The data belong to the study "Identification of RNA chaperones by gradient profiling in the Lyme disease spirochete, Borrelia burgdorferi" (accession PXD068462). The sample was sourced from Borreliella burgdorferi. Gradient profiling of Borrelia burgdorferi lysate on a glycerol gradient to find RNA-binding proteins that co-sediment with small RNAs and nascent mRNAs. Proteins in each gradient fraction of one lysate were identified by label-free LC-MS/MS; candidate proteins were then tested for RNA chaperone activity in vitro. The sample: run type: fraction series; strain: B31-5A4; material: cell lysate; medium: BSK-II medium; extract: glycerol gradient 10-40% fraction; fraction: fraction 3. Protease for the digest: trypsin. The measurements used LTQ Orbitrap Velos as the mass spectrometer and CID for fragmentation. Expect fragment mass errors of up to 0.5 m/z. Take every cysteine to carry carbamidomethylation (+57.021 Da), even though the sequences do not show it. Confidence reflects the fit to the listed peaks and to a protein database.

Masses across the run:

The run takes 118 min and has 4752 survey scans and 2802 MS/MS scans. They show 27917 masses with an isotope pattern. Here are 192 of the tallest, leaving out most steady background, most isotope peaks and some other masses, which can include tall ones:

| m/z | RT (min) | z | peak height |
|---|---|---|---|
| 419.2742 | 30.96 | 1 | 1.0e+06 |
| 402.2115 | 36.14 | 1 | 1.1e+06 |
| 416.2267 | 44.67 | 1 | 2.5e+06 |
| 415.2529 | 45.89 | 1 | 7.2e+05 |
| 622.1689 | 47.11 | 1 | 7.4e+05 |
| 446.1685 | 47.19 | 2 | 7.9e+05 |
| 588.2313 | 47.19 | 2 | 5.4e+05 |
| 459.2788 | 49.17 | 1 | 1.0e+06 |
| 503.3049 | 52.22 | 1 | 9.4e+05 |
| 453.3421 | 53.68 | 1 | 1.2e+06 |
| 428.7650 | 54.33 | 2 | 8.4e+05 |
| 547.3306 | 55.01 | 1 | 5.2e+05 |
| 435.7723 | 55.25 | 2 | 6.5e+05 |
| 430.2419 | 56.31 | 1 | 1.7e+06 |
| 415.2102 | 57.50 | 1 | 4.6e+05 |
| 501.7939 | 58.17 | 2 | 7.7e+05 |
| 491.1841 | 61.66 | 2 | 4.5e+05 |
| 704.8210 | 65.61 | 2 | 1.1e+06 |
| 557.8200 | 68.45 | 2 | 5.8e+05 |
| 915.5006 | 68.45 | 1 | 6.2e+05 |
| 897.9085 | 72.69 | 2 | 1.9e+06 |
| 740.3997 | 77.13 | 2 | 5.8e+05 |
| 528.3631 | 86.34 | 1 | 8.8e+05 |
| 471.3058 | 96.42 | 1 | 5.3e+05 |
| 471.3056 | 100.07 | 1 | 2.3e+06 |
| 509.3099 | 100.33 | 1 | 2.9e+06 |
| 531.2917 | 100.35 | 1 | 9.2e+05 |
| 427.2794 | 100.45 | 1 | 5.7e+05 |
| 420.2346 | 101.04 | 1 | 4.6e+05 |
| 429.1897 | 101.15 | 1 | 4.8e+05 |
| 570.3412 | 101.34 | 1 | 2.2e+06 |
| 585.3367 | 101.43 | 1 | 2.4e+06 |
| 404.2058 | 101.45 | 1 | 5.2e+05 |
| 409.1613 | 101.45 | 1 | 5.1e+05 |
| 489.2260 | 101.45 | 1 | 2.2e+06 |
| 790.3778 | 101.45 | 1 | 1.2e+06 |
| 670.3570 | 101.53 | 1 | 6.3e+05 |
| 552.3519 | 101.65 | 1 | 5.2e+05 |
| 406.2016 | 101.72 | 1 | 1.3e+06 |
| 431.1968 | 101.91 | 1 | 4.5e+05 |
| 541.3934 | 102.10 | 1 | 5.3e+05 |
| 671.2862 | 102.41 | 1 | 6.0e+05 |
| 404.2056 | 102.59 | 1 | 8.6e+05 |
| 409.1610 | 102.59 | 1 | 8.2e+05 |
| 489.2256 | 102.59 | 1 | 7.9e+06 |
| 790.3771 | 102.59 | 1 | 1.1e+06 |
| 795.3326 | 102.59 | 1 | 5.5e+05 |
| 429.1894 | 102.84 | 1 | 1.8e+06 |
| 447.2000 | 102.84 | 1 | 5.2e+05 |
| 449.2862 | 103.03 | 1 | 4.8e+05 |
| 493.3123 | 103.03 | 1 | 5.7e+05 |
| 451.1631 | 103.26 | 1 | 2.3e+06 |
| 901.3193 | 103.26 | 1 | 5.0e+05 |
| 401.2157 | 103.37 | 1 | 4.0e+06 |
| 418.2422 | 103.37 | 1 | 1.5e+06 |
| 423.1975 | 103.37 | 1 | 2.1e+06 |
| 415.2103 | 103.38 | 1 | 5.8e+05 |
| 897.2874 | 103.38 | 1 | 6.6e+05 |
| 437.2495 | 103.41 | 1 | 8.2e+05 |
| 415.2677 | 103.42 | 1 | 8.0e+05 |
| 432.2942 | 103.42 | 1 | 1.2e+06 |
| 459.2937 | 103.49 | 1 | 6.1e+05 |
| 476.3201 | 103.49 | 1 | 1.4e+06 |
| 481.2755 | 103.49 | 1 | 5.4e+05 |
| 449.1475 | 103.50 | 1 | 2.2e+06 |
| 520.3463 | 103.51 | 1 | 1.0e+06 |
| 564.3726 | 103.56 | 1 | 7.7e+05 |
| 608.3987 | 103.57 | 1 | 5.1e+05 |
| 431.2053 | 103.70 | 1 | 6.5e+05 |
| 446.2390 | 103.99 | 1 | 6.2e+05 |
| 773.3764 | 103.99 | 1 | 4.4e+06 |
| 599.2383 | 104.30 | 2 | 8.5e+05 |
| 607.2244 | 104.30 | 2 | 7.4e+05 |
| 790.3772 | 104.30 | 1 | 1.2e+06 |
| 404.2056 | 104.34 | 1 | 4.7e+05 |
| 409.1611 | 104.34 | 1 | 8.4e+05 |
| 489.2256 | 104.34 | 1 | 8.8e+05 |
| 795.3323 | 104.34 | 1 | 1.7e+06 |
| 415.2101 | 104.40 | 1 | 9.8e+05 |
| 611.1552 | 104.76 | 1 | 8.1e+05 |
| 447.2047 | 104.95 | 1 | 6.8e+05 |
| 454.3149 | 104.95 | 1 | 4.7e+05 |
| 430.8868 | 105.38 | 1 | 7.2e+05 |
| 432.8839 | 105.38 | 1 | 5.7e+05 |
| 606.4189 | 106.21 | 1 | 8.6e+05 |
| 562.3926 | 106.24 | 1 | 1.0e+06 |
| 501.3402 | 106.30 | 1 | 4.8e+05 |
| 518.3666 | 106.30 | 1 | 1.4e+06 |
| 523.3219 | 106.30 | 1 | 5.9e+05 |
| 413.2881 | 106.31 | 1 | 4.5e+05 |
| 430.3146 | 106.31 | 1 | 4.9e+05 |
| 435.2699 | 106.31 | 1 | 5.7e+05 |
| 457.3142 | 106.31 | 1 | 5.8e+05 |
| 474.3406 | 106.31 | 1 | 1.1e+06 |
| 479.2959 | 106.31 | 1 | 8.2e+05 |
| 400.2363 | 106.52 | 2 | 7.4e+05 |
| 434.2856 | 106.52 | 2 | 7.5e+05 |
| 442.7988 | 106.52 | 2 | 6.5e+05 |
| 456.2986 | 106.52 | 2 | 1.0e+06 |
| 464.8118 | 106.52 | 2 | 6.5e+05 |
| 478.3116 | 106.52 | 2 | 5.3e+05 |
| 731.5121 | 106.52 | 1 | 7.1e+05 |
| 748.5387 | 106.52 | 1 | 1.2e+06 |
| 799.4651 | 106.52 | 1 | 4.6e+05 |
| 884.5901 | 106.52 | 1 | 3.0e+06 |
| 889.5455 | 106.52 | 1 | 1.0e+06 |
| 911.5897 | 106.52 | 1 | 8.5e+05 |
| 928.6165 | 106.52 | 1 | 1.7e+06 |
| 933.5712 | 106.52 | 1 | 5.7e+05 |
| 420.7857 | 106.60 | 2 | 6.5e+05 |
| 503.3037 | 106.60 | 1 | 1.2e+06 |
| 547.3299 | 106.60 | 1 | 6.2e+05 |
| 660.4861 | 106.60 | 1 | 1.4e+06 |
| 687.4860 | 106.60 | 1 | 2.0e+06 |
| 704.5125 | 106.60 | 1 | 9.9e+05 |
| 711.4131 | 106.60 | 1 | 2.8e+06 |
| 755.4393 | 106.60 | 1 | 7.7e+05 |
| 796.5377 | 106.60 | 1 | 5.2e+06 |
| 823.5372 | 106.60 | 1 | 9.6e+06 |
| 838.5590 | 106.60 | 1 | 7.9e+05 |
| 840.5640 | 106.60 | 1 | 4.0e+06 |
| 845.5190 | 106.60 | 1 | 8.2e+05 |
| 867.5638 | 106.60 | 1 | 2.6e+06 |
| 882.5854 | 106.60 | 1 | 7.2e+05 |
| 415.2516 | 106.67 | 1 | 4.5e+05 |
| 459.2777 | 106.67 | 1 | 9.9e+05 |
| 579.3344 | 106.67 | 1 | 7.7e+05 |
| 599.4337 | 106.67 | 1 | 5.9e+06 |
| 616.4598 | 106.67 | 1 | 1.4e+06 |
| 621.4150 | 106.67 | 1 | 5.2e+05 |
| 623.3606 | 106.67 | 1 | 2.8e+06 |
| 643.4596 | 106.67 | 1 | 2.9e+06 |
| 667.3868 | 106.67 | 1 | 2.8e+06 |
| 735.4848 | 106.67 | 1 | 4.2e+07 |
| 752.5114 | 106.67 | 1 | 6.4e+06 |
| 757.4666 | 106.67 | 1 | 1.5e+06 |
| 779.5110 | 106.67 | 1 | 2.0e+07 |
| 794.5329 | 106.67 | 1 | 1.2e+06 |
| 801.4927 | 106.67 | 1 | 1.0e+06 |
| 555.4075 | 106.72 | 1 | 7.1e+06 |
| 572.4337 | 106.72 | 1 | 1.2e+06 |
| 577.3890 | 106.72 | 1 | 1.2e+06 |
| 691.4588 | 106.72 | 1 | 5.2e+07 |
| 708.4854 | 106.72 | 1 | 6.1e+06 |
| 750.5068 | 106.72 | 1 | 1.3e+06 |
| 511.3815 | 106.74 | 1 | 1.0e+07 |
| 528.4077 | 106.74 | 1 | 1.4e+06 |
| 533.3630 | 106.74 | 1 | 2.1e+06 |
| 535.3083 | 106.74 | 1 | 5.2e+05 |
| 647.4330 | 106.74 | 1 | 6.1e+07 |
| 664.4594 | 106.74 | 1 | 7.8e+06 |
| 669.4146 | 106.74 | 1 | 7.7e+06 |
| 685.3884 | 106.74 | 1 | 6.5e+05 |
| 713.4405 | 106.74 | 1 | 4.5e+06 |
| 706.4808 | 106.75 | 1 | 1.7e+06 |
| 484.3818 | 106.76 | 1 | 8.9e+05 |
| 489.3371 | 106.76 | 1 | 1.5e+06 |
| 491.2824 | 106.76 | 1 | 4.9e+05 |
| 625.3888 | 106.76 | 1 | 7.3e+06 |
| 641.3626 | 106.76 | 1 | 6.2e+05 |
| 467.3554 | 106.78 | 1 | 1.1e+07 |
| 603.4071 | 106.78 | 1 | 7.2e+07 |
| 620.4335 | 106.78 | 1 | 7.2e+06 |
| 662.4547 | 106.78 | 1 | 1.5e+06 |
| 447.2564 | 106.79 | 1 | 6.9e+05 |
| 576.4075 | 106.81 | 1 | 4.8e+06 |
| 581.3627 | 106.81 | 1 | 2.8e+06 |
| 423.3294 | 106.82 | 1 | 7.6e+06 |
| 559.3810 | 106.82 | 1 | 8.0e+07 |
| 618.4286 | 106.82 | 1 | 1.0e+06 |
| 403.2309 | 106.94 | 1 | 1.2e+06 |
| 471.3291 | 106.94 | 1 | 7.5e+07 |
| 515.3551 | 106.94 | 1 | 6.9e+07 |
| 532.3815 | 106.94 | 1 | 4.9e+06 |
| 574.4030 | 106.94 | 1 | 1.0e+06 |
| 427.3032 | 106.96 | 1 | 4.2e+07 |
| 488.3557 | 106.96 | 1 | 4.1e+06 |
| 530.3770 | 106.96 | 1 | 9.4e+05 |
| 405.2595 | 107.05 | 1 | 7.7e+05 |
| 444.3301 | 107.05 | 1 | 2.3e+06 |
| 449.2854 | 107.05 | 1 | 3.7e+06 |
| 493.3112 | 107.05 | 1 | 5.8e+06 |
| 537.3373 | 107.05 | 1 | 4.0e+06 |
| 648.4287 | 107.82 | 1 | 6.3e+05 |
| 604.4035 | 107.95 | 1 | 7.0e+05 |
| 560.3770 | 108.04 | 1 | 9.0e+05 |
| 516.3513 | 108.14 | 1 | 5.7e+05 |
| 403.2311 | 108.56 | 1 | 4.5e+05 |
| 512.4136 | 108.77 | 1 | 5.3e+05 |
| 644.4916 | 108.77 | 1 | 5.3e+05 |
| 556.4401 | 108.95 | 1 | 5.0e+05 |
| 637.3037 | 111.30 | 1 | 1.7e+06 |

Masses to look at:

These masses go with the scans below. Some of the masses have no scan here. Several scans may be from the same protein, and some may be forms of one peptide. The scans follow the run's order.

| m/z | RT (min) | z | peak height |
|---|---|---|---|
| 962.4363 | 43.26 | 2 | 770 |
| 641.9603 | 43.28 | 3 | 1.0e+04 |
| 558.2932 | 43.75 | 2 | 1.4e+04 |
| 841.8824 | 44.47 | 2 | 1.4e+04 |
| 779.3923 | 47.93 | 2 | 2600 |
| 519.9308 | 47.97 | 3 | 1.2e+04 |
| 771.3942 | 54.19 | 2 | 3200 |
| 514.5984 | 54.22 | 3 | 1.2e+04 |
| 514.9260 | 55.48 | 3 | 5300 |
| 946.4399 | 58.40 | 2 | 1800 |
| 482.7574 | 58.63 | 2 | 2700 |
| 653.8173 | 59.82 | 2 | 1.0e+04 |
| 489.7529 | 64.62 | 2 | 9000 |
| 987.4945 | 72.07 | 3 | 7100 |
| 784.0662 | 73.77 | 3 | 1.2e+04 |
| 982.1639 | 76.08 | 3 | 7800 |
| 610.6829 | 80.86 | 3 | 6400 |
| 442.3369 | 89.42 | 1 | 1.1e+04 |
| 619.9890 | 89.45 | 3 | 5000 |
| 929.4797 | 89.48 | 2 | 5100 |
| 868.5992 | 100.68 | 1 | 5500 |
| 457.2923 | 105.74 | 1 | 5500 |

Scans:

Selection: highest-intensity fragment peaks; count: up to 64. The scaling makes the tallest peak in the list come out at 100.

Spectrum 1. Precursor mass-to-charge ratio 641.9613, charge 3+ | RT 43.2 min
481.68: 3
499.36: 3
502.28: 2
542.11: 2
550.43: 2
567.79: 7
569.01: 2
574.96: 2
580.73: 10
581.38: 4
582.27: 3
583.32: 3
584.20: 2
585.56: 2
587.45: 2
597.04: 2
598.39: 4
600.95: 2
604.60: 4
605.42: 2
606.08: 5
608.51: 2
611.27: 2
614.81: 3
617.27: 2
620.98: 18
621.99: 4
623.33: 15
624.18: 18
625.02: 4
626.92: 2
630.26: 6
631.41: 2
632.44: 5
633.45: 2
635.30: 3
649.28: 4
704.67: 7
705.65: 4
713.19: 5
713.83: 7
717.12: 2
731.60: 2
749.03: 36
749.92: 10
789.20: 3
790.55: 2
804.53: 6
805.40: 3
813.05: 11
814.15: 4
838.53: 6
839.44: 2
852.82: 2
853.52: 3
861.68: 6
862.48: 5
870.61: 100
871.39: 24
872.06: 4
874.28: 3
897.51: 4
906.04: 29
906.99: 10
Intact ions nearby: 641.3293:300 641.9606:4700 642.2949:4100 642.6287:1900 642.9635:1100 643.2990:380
Putative peptide: IADQAQYNQM(+15.99)HM(+15.99)LSNK 0.95
From: Flagellar filament 41 kDa core protein (fla, P11089)
Marked peaks:
- 580.73: y14+++
- 749.03: y12++
- 813.05: y13++
- 870.61: y14++
- 906.04: y15++

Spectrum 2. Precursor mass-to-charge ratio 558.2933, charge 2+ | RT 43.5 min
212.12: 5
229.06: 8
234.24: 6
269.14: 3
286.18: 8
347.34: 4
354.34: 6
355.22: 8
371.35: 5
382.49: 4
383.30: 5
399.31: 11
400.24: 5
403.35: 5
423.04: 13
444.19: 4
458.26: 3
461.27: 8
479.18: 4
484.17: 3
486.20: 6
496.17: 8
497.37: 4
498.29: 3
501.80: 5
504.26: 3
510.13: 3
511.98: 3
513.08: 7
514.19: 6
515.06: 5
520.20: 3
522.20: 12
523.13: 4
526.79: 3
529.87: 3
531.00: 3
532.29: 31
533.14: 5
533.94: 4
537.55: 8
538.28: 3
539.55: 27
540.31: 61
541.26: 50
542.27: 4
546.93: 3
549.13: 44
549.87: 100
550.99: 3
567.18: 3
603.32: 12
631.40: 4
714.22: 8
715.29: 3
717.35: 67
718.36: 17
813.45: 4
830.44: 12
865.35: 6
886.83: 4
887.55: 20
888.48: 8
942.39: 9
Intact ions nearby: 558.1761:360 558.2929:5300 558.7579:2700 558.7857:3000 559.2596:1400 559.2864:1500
Putative peptide: NNGINAANLSK 0.99
From: Flagellar filament 41 kDa core protein (fla, P11089)
Marked peaks:
- 212.12: b2-NH3
- 229.06: b2
- 234.24: y2
- 269.14: b3-NH3
- 286.18: b3
- 347.34: y3
- 399.31: b4
- 461.27: y4
- 496.17: b5-NH3
- 497.37: b5-NH3 13C
- 532.29: y5
- 533.14: y5 13C
- 549.13: prec-H2O++
- 567.18: b6-NH3
- 603.32: y6
- 717.35: y7
- 718.36: y7 13C
- 813.45: y8-NH3
- 830.44: y8
- 865.35: b9-NH3
- 887.55: y9
- 888.48: y9 13C

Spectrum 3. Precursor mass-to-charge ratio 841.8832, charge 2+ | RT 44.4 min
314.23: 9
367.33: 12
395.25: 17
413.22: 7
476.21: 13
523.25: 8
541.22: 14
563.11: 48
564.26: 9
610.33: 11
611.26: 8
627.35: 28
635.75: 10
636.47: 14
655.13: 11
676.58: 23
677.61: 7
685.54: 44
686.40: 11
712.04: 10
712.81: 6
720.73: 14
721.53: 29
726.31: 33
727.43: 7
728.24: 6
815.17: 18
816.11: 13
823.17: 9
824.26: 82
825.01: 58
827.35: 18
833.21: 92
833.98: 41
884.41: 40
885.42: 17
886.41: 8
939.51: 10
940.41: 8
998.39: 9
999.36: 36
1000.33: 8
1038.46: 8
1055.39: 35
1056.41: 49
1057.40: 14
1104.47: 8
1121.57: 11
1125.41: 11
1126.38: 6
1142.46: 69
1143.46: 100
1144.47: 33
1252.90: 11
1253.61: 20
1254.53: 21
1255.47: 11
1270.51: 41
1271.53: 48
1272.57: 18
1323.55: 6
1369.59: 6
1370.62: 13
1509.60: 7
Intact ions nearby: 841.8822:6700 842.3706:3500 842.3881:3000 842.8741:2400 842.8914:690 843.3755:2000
Putative peptide: ELAVQSGNGTYSDADR 0.99
From: Flagellar filament 41 kDa core protein (fla, P11089)
Marked peaks:
- 314.23: b3
- 395.25: b4-H2O
- 413.22: b4
- 476.21: y4
- 523.25: b5-H2O
- 541.22: b5
- 563.11: y5
- 564.26: y5 13C
- 610.33: b6-H2O
- 635.75: y12++
- 685.54: y13++ or b7
- 712.04: y14-H2O++
- 720.73: y14++
- 726.31: y6
- 727.43: y6 13C
- 827.35: y7
- 833.21: prec-H2O++
- 884.41: y8
- 885.42: y8 13C
- 939.51: b10-H2O
- 998.39: y9
- 1038.46: y10-NH3
- 1055.39: y10
- 1125.41: y11-NH3
- 1126.38: y11-NH3 13C
- 1142.46: y11
- 1270.51: y12
- 1369.59: y13

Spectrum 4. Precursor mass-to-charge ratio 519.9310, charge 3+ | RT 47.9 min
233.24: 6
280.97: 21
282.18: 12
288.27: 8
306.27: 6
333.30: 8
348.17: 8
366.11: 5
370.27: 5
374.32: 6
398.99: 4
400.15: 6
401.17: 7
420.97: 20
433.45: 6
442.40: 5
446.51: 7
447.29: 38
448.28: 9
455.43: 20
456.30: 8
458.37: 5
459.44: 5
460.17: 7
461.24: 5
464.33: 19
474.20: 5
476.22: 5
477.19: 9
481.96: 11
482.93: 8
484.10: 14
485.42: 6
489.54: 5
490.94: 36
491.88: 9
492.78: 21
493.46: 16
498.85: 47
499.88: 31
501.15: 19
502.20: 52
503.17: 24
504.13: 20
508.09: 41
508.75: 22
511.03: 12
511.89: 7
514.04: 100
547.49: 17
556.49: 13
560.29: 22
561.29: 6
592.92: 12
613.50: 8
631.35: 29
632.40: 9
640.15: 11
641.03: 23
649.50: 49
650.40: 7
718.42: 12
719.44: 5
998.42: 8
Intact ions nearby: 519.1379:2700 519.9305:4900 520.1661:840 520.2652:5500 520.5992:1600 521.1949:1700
Putative peptide: M(+15.99)IINHNTSAINASR 0.99
From: Flagellar filament 41 kDa core protein (fla, P11089)
Marked peaks:
- 233.24: a2
- 280.97: y5++
- 333.30: y3
- 370.27: b6++
- 374.32: b3
- 420.97: b7++
- 447.29: y4
- 448.28: y4 13C
- 455.43: b8-H2O++
- 464.33: b8++
- 490.94: b9-H2O++
- 514.04: prec-H2O+++
- 547.49: b10-H2O++
- 556.49: b10++
- 560.29: y5
- 561.29: y5 13C
- 592.92: y11++
- 631.35: y6
- 632.40: y6 13C
- 649.50: y12++
- 718.42: y7
- 719.44: y7 13C
- 998.42: b9

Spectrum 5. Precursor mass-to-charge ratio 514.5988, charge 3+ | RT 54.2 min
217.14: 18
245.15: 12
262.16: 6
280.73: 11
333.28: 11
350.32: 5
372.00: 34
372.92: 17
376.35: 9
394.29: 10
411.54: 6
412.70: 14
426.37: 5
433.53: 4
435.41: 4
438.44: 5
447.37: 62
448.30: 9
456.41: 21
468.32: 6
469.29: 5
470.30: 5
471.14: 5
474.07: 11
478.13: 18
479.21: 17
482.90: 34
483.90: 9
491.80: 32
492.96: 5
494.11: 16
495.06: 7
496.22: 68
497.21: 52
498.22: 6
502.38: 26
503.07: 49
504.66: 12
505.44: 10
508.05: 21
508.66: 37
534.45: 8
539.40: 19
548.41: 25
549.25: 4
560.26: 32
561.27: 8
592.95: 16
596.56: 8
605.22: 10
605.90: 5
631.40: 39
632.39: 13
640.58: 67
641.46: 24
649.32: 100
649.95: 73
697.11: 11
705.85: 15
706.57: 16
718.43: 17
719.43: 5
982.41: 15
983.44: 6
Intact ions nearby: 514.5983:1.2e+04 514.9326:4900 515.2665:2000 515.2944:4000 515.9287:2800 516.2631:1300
Relative to scan 4, the neutral mass is about 16.00 Da lighter. Recurring here: that scan's y3, y4, y5, y5++, y6, y7, y11++ and y12++. Shifted by that mass, divided by the ion's charge: that scan's b7++ to 412.70, b8++ to 456.41, b9 to 982.41, b10++ to 548.41.
Putative peptide: MIINHNTSAINASR 0.99
From: Flagellar filament 41 kDa core protein (fla, P11089)
Marked peaks:
- 217.14: a2
- 245.15: b2
- 262.16: y2
- 280.73: y5++
- 333.28: y3
- 412.70: b7++
- 433.53: y12+++
- 447.37: y4
- 448.30: y4 13C
- 456.41: b8++
- 482.90: b9-H2O++
- 491.80: b9++
- 508.66: prec-H2O+++
- 539.40: b10-H2O++
- 548.41: b10++
- 560.26: y5
- 561.27: y5 13C
- 592.95: y11++
- 596.56: b11-H2O++
- 605.22: b11++
- 631.40: y6
- 632.39: y6 13C
- 640.58: b12++ or y12-H2O++
- 649.32: y12++
- 705.85: y13++
- 718.43: y7
- 719.43: y7 13C
- 982.41: b9
- 983.44: b9 13C

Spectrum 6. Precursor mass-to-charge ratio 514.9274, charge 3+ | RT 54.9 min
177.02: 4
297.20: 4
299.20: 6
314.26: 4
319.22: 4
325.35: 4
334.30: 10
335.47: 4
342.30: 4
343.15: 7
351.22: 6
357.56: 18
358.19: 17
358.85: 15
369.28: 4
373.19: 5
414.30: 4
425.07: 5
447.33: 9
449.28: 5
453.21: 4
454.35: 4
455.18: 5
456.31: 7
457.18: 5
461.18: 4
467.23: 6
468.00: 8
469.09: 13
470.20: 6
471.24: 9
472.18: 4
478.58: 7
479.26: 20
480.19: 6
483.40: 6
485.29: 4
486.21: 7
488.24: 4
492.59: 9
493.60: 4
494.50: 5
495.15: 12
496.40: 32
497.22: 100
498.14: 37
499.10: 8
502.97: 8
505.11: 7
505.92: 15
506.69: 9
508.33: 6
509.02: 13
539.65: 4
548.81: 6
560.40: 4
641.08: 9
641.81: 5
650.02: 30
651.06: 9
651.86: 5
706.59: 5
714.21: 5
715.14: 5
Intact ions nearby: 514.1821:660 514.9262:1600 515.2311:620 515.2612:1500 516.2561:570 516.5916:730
Putative peptide: MIINHN(+0.98)TSAINASR 0.65 or MIIN(+0.98)HNTSAINASR 0.20
Positional isomers that this scan does not fully resolve.
From: Flagellar filament 41 kDa core protein (fla, P11089)
Marked peaks (top candidate):
- 358.19: b3
- 447.33: y4
- 492.59: b9++
- 509.02: prec-H2O+++
- 560.40: y5
- 641.08: y12-H2O++ or b12++
- 650.02: y12++

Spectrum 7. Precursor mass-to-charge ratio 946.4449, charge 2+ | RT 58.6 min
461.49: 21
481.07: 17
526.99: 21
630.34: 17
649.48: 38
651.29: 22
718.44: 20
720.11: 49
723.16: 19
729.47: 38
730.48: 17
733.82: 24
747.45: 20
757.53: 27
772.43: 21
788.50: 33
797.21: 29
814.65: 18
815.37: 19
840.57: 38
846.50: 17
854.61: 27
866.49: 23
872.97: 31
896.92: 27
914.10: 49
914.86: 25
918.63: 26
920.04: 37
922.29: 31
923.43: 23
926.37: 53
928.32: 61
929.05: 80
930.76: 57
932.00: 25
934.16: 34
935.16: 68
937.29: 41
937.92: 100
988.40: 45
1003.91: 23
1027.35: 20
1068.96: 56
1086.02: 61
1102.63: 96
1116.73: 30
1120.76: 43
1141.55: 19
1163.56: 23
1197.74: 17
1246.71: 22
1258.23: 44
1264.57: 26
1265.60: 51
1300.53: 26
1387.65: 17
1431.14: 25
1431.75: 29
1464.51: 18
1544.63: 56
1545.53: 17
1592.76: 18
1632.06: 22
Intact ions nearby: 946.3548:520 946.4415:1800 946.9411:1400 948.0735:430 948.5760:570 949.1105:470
Putative peptide: IADQAQYNQMHMLSNK 0.99
From: Flagellar filament 41 kDa core protein (fla, P11089)
Marked peaks:
- 461.49: y4
- 481.07: b5-H2O
- 729.47: y6
- 730.48: y6 13C
- 772.43: b7-H2O
- 797.21: y13++
- 854.61: y14++
- 937.29: prec-H2O++
- 988.40: y8
- 1102.63: y9
- 1163.56: b10
- 1265.60: y10
- 1300.53: b11
- 1431.75: b12
- 1464.51: y12
- 1544.63: b13
- 1545.53: b13 13C
- 1592.76: y13

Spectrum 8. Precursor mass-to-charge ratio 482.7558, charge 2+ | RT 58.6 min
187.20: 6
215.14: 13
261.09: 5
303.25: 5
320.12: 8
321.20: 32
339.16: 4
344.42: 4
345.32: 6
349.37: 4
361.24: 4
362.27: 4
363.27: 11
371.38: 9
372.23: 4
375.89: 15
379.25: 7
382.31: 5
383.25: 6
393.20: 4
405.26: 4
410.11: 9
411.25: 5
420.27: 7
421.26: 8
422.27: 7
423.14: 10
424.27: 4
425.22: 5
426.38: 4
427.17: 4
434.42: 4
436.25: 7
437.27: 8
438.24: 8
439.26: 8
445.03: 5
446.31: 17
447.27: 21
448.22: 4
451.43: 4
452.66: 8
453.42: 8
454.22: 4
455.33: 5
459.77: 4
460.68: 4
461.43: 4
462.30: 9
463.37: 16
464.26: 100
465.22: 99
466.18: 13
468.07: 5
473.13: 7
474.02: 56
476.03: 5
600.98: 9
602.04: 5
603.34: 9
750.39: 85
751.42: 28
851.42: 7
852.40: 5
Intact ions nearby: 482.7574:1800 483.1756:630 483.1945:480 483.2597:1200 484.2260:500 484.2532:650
Putative peptide: ITFEEAVR 0.95
From: Basic membrane protein (BB_0108, O51135)
Marked peaks:
- 187.20: a2
- 215.14: b2
- 345.32: y3
- 375.89: y6++
- 474.02: prec-H2O++
- 603.34: y5
- 750.39: y6
- 751.42: y6 13C
- 851.42: y7
- 852.40: y7 13C

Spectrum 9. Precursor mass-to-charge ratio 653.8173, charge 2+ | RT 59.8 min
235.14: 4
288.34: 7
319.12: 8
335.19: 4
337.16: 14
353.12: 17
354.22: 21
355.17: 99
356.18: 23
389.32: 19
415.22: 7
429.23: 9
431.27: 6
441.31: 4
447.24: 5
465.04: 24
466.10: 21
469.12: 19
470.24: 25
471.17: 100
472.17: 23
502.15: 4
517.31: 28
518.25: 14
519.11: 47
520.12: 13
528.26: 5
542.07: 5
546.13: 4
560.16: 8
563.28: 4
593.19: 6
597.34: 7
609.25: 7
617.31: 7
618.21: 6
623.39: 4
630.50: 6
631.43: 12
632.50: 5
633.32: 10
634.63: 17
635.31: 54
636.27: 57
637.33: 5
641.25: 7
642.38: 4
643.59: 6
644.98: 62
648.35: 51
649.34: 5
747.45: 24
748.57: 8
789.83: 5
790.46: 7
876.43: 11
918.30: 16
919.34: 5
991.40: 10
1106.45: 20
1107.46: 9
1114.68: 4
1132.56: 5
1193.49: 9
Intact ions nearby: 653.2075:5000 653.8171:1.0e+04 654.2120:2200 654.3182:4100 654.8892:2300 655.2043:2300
Putative peptide: ISDDEVMQTIR 0.99
From: Basic membrane protein (BB_0108, O51135)
Marked peaks:
- 389.32: y3
- 431.27: b4
- 517.31: y4
- 560.16: b5
- 597.34: y10++
- 641.25: b6-H2O
- 644.98: prec-H2O++
- 648.35: y5
- 649.34: y5 13C
- 747.45: y6
- 748.57: y6 13C
- 790.46: b7
- 876.43: y7
- 918.30: b8
- 919.34: b8 13C
- 991.40: y8
- 1106.45: y9
- 1107.46: y9 13C
- 1132.56: b10
- 1193.49: y10

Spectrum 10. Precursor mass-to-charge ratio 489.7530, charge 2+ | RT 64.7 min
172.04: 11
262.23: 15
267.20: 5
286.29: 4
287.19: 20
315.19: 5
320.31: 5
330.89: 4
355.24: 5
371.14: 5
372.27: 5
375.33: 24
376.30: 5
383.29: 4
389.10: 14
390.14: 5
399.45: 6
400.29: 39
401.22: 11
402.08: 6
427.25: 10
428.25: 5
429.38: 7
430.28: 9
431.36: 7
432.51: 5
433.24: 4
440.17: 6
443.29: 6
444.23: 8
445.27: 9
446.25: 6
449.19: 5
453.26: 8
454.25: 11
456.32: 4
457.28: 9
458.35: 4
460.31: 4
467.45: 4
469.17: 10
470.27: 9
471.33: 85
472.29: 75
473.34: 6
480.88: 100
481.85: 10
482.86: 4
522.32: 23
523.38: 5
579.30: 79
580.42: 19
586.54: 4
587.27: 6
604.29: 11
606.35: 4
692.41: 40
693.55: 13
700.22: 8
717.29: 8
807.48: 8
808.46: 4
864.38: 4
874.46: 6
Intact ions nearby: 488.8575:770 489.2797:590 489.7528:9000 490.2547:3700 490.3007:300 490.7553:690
Putative peptide: NGDLGFLSR 0.99
From: Basic membrane protein (BB_0108, O51135)
Marked peaks:
- 172.04: b2
- 262.23: y2
- 287.19: b3
- 372.27: a4
- 375.33: y3
- 376.30: y3 13C
- 383.29: b4-NH3
- 400.29: b4
- 401.22: b4 13C
- 440.17: b5-NH3
- 457.28: b5
- 480.88: prec-H2O++
- 522.32: y4
- 523.38: y4 13C
- 579.30: y5
- 580.42: y5 13C
- 587.27: b6-NH3
- 604.29: b6
- 692.41: y6
- 693.55: y6 13C
- 717.29: b7
- 807.48: y7
- 808.46: y7 13C

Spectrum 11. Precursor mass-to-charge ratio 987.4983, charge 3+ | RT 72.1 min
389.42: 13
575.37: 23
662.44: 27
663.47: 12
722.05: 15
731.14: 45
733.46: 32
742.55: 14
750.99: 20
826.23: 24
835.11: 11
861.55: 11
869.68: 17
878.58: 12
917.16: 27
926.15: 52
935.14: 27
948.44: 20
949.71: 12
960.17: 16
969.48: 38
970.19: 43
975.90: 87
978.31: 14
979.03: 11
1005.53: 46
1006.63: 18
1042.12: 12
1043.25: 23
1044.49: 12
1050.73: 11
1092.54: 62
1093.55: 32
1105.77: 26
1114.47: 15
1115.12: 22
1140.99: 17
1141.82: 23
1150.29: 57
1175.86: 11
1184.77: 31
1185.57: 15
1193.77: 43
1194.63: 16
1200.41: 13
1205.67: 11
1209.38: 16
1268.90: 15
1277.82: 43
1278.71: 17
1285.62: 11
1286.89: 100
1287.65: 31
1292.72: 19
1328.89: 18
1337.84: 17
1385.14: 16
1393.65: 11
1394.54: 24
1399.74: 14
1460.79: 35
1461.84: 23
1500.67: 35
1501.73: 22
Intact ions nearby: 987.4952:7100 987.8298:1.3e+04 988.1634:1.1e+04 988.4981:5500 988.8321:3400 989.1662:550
Putative peptide: TAEELGM(+15.99)QPAKINTPASLSGSQASWTLR 0.99
From: Flagellar filament 41 kDa core protein (fla, P11089)
Marked peaks:
- 389.42: y3
- 575.37: y4
- 662.44: y5
- 663.47: y5 13C
- 722.05: y14-H2O++
- 731.14: y14++
- 733.46: y6
- 750.99: b14++
- 835.11: b16++
- 861.55: y7
- 869.68: b17-H2O++
- 878.58: b17++
- 926.15: b18-H2O++
- 935.14: b18++
- 948.44: y8
- 969.48: b19-H2O++
- 1005.53: y9
- 1006.63: y9 13C
- 1043.25: y20++
- 1050.73: b21++
- 1092.54: y10
- 1093.55: y10 13C
- 1105.77: b22-H2O++
- 1114.47: b22++
- 1150.29: b23++
- 1184.77: b24-H2O++
- 1193.77: b24++
- 1205.67: y11
- 1209.38: y23++
- 1277.82: b25-H2O++
- 1285.62: b12
- 1286.89: b25++
- 1292.72: y12
- 1393.65: b27++
- 1399.74: b13
- 1460.79: y14
- 1461.84: y14 13C
- 1500.67: b14
- 1501.73: b14 13C

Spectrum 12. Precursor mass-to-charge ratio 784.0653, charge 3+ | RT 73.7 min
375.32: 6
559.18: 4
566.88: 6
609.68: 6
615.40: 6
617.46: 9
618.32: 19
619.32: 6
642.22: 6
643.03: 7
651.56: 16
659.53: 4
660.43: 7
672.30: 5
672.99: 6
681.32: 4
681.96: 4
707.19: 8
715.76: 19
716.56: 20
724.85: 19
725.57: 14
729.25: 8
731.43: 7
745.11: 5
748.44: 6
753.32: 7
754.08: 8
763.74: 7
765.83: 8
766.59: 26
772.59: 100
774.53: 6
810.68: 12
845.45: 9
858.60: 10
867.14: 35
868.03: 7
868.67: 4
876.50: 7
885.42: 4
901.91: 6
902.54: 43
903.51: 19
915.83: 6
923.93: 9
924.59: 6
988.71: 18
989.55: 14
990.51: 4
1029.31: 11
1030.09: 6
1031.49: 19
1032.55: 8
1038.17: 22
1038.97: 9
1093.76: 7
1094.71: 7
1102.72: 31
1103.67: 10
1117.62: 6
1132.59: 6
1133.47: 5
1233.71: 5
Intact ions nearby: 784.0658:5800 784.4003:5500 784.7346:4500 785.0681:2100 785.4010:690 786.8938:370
Putative peptide: NTSKAINFIQTTEGNLNEVEK 0.99
From: Flagellar filament 41 kDa core protein (fla, P11089)
Marked peaks:
- 375.32: y3
- 566.88: y10++
- 615.40: b6
- 617.46: y11++
- 618.32: y5
- 619.32: y5 13C
- 651.56: b12-H2O++
- 660.43: b12++
- 681.32: y12++
- 724.85: b13++
- 731.43: y6
- 753.32: b14++
- 810.68: b15++
- 845.45: y7
- 867.14: b16++
- 868.67: y15++
- 876.50: b8
- 885.42: y8-NH3
- 902.54: y8
- 903.51: y8 13C
- 923.93: b17++
- 988.71: b18++
- 1029.31: b19-H2O++
- 1031.49: y9
- 1032.55: y9 13C
- 1038.17: b19++
- 1102.72: b20++
- 1117.62: b10
- 1132.59: y10
- 1133.47: y10 13C
- 1233.71: y11

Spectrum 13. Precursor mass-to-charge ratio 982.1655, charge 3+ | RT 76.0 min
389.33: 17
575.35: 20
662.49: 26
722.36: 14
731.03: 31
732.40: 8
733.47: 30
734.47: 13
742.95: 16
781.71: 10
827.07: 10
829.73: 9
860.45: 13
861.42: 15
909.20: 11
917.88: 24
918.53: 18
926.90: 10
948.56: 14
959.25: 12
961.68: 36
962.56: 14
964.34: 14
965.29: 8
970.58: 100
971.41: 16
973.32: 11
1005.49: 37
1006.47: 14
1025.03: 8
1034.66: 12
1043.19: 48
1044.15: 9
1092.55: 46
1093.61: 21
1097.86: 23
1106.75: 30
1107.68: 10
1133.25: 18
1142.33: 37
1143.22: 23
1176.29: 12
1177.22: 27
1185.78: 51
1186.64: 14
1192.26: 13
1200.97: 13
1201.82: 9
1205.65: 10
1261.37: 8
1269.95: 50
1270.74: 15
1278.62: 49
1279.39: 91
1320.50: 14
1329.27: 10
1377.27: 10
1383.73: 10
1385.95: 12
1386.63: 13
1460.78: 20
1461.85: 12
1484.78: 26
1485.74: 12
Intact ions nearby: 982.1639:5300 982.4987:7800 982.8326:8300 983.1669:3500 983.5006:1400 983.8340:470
Relative to scan 11, this peptide measures about 16.00 Da lighter. Recurring here: scan 11's y6, y8, y9, y10, y11, y14, y14++ and y20++. Moved by the same mass, divided by the ion's charge: scan 11's b13 to 1383.73, b14 to 1484.78, b14++ to 742.95, b16++ to 827.07, b18++ to 926.90.
Putative peptide: TAEELGMQPAKINTPASLSGSQASWTLR 0.99
From: Flagellar filament 41 kDa core protein (fla, P11089)
Marked peaks:
- 389.33: y3
- 575.35: y4
- 662.49: y5
- 731.03: y14++
- 732.40: b7
- 733.47: y6
- 734.47: y6 13C
- 742.95: b14++
- 781.71: y15++
- 827.07: b16++
- 860.45: b8
- 861.42: y7 or b17-H2O++
- 926.90: b18++
- 948.56: y8
- 959.25: y18++
- 961.68: b19-H2O++
- 970.58: b19++
- 1005.49: y9
- 1006.47: y9 13C
- 1043.19: y20++
- 1092.55: y10
- 1093.61: y10 13C
- 1106.75: b22++
- 1133.25: b23-H2O++
- 1142.33: b23++
- 1185.78: b24++
- 1192.26: y23-H2O++
- 1205.65: y11
- 1278.62: b25++
- 1329.27: b26++
- 1383.73: b13
- 1385.95: b27++
- 1386.63: y26++
- 1460.78: y14
- 1461.85: y14 13C
- 1484.78: b14
- 1485.74: b14 13C

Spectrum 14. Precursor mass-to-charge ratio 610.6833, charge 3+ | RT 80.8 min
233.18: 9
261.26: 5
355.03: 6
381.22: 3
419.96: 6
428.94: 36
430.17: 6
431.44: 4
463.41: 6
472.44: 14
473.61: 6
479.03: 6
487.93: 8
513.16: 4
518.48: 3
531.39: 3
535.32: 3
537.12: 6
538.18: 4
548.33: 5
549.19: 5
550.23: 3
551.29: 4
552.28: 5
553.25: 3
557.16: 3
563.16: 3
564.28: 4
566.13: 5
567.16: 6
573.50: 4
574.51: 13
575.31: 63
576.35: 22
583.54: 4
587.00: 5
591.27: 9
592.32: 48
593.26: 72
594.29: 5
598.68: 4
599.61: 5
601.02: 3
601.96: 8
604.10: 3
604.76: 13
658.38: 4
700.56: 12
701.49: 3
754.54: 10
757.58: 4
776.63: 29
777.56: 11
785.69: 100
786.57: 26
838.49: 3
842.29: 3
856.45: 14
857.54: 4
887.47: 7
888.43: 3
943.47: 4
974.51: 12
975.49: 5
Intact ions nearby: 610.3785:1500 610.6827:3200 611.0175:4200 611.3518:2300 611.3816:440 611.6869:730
Putative peptide: FLGLNDKVSPTADLIVK 0.99
From: Basic membrane protein (BB_0108, O51135)
Marked peaks:
- 233.18: a2
- 261.26: b2
- 428.94: y8++
- 472.44: y4 or y9++
- 487.93: b9++
- 604.76: prec-H2O+++
- 658.38: y6
- 700.56: y13++
- 776.63: y15-H2O++
- 785.69: y15++
- 856.45: y8
- 857.54: y8 13C
- 887.47: b8
- 888.43: b8 13C
- 943.47: y9
- 974.51: b9
- 975.49: b9 13C

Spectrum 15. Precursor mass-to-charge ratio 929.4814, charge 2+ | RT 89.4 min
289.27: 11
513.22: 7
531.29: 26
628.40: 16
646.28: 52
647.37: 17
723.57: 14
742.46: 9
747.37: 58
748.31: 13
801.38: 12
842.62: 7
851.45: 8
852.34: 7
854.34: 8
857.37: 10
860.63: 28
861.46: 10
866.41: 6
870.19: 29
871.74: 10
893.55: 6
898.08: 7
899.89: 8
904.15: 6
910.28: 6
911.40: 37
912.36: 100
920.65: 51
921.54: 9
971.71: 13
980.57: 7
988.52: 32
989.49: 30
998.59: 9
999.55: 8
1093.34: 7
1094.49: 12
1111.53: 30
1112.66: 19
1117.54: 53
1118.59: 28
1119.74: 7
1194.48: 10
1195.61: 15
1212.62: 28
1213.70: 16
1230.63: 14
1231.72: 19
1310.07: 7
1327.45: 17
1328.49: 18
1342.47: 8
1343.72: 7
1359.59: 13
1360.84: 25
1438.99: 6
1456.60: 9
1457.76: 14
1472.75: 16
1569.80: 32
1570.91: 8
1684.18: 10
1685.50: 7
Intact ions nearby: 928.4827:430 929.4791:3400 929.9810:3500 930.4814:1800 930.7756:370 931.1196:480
Putative peptide: GSIQIEIEQLTDEINR 0.99
From: Flagellar filament 41 kDa core protein (fla, P11089)
Marked peaks:
- 289.27: y2
- 513.22: y4-H2O
- 531.29: y4
- 628.40: b6
- 646.28: y5
- 647.37: y5 13C
- 747.37: y6
- 748.31: y6 13C
- 801.38: y13++
- 857.37: y14++
- 860.63: y7
- 861.46: y7 13C
- 920.65: prec-H2O++
- 980.57: b9-H2O
- 988.52: y8
- 998.59: b9
- 1094.49: b10-NH3
- 1111.53: b10
- 1112.66: b10 13C
- 1117.54: y9
- 1118.59: y9 13C
- 1195.61: b11-NH3
- 1212.62: b11
- 1213.70: b11 13C
- 1230.63: y10
- 1359.59: y11
- 1456.60: b13
- 1472.75: y12
- 1569.80: b14
- 1570.91: b14 13C

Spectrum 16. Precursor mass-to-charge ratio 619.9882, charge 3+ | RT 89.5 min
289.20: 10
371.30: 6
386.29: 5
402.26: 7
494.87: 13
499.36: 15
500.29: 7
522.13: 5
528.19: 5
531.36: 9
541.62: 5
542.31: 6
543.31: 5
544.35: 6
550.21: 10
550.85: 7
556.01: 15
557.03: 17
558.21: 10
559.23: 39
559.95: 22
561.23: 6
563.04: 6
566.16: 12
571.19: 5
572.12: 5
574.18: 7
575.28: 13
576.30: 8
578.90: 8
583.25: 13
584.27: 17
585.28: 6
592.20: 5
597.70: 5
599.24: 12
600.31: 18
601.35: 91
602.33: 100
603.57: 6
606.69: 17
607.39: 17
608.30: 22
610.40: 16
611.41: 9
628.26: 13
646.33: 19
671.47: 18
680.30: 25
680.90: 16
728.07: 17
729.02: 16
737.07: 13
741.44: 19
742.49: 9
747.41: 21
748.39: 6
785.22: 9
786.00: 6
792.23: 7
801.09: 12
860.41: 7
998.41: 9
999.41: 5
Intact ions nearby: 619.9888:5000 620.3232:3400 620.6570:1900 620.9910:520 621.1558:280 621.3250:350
The same neutral mass as scan 15, in a different charge state and at about the same time. The peaks in common include scan 15's y2, y4, y5, y6, y7 and y13++.
Putative peptide: GSIQIEIEQLTDEINR 0.99
From: Flagellar filament 41 kDa core protein (fla, P11089)
Marked peaks:
- 289.20: y2
- 386.29: b4
- 402.26: y3
- 494.87: y8++
- 499.36: b5
- 531.36: y4
- 559.23: y9++
- 600.31: a6
- 610.40: b6-H2O
- 628.26: b6 or y5-H2O
- 646.33: y5
- 671.47: y11-H2O++
- 680.30: y11++
- 728.07: y12-H2O++
- 737.07: y12++
- 741.44: b7
- 742.49: b7 13C
- 747.41: y6
- 748.39: y6 13C
- 801.09: y13++
- 860.41: y7

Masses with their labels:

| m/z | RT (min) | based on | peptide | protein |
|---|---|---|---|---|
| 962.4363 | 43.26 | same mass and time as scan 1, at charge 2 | IADQAQYNQM(+15.99)HM(+15.99)LSNK | fla |
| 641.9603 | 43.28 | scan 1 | IADQAQYNQM(+15.99)HM(+15.99)LSNK | fla |
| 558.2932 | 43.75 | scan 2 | NNGINAANLSK | fla |
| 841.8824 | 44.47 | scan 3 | ELAVQSGNGTYSDADR | fla |
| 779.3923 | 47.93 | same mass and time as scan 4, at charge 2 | M(+15.99)IINHNTSAINASR | fla |
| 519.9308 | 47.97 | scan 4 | M(+15.99)IINHNTSAINASR | fla |
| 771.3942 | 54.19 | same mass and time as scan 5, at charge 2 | MIINHNTSAINASR | fla |
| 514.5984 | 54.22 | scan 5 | MIINHNTSAINASR | fla |
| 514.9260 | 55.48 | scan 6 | MIINHN(+0.98)TSAINASR (site uncertain) | fla |
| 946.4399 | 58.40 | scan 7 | IADQAQYNQMHMLSNK | fla |
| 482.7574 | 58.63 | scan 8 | ITFEEAVR | Basic membrane protein (O51135) |
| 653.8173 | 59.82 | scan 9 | ISDDEVMQTIR | Basic membrane protein (O51135) |
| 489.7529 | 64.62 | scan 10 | NGDLGFLSR | Basic membrane protein (O51135) |
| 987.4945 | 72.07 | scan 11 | TAEELGM(+15.99)QPAKINTPASLSGSQASWTLR | fla |
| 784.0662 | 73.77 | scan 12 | NTSKAINFIQTTEGNLNEVEK | fla |
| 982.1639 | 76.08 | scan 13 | TAEELGMQPAKINTPASLSGSQASWTLR | fla |
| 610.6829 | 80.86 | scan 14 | FLGLNDKVSPTADLIVK | Basic membrane protein (O51135) |
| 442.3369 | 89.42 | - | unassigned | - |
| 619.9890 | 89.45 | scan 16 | GSIQIEIEQLTDEINR | fla |
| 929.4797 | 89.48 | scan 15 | GSIQIEIEQLTDEINR | fla |
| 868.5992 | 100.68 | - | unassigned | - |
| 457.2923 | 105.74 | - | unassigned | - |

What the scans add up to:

- Scans 1, 2, 3, 4, 5, 6, 7, 11, 12, 13, 15 and 16: 7 peptides of Flagellar filament 41 kDa core protein (fla, P11089). These scans cover residues 1-25, 65-85, 92-139 and 147-174 of its 336 residues.
- Scans 8, 9, 10 and 14: 4 peptides of Basic membrane protein (BB_0108, O51135). These scans cover residues 84-94, 204-211, 223-231 and 279-295 of its 336 residues.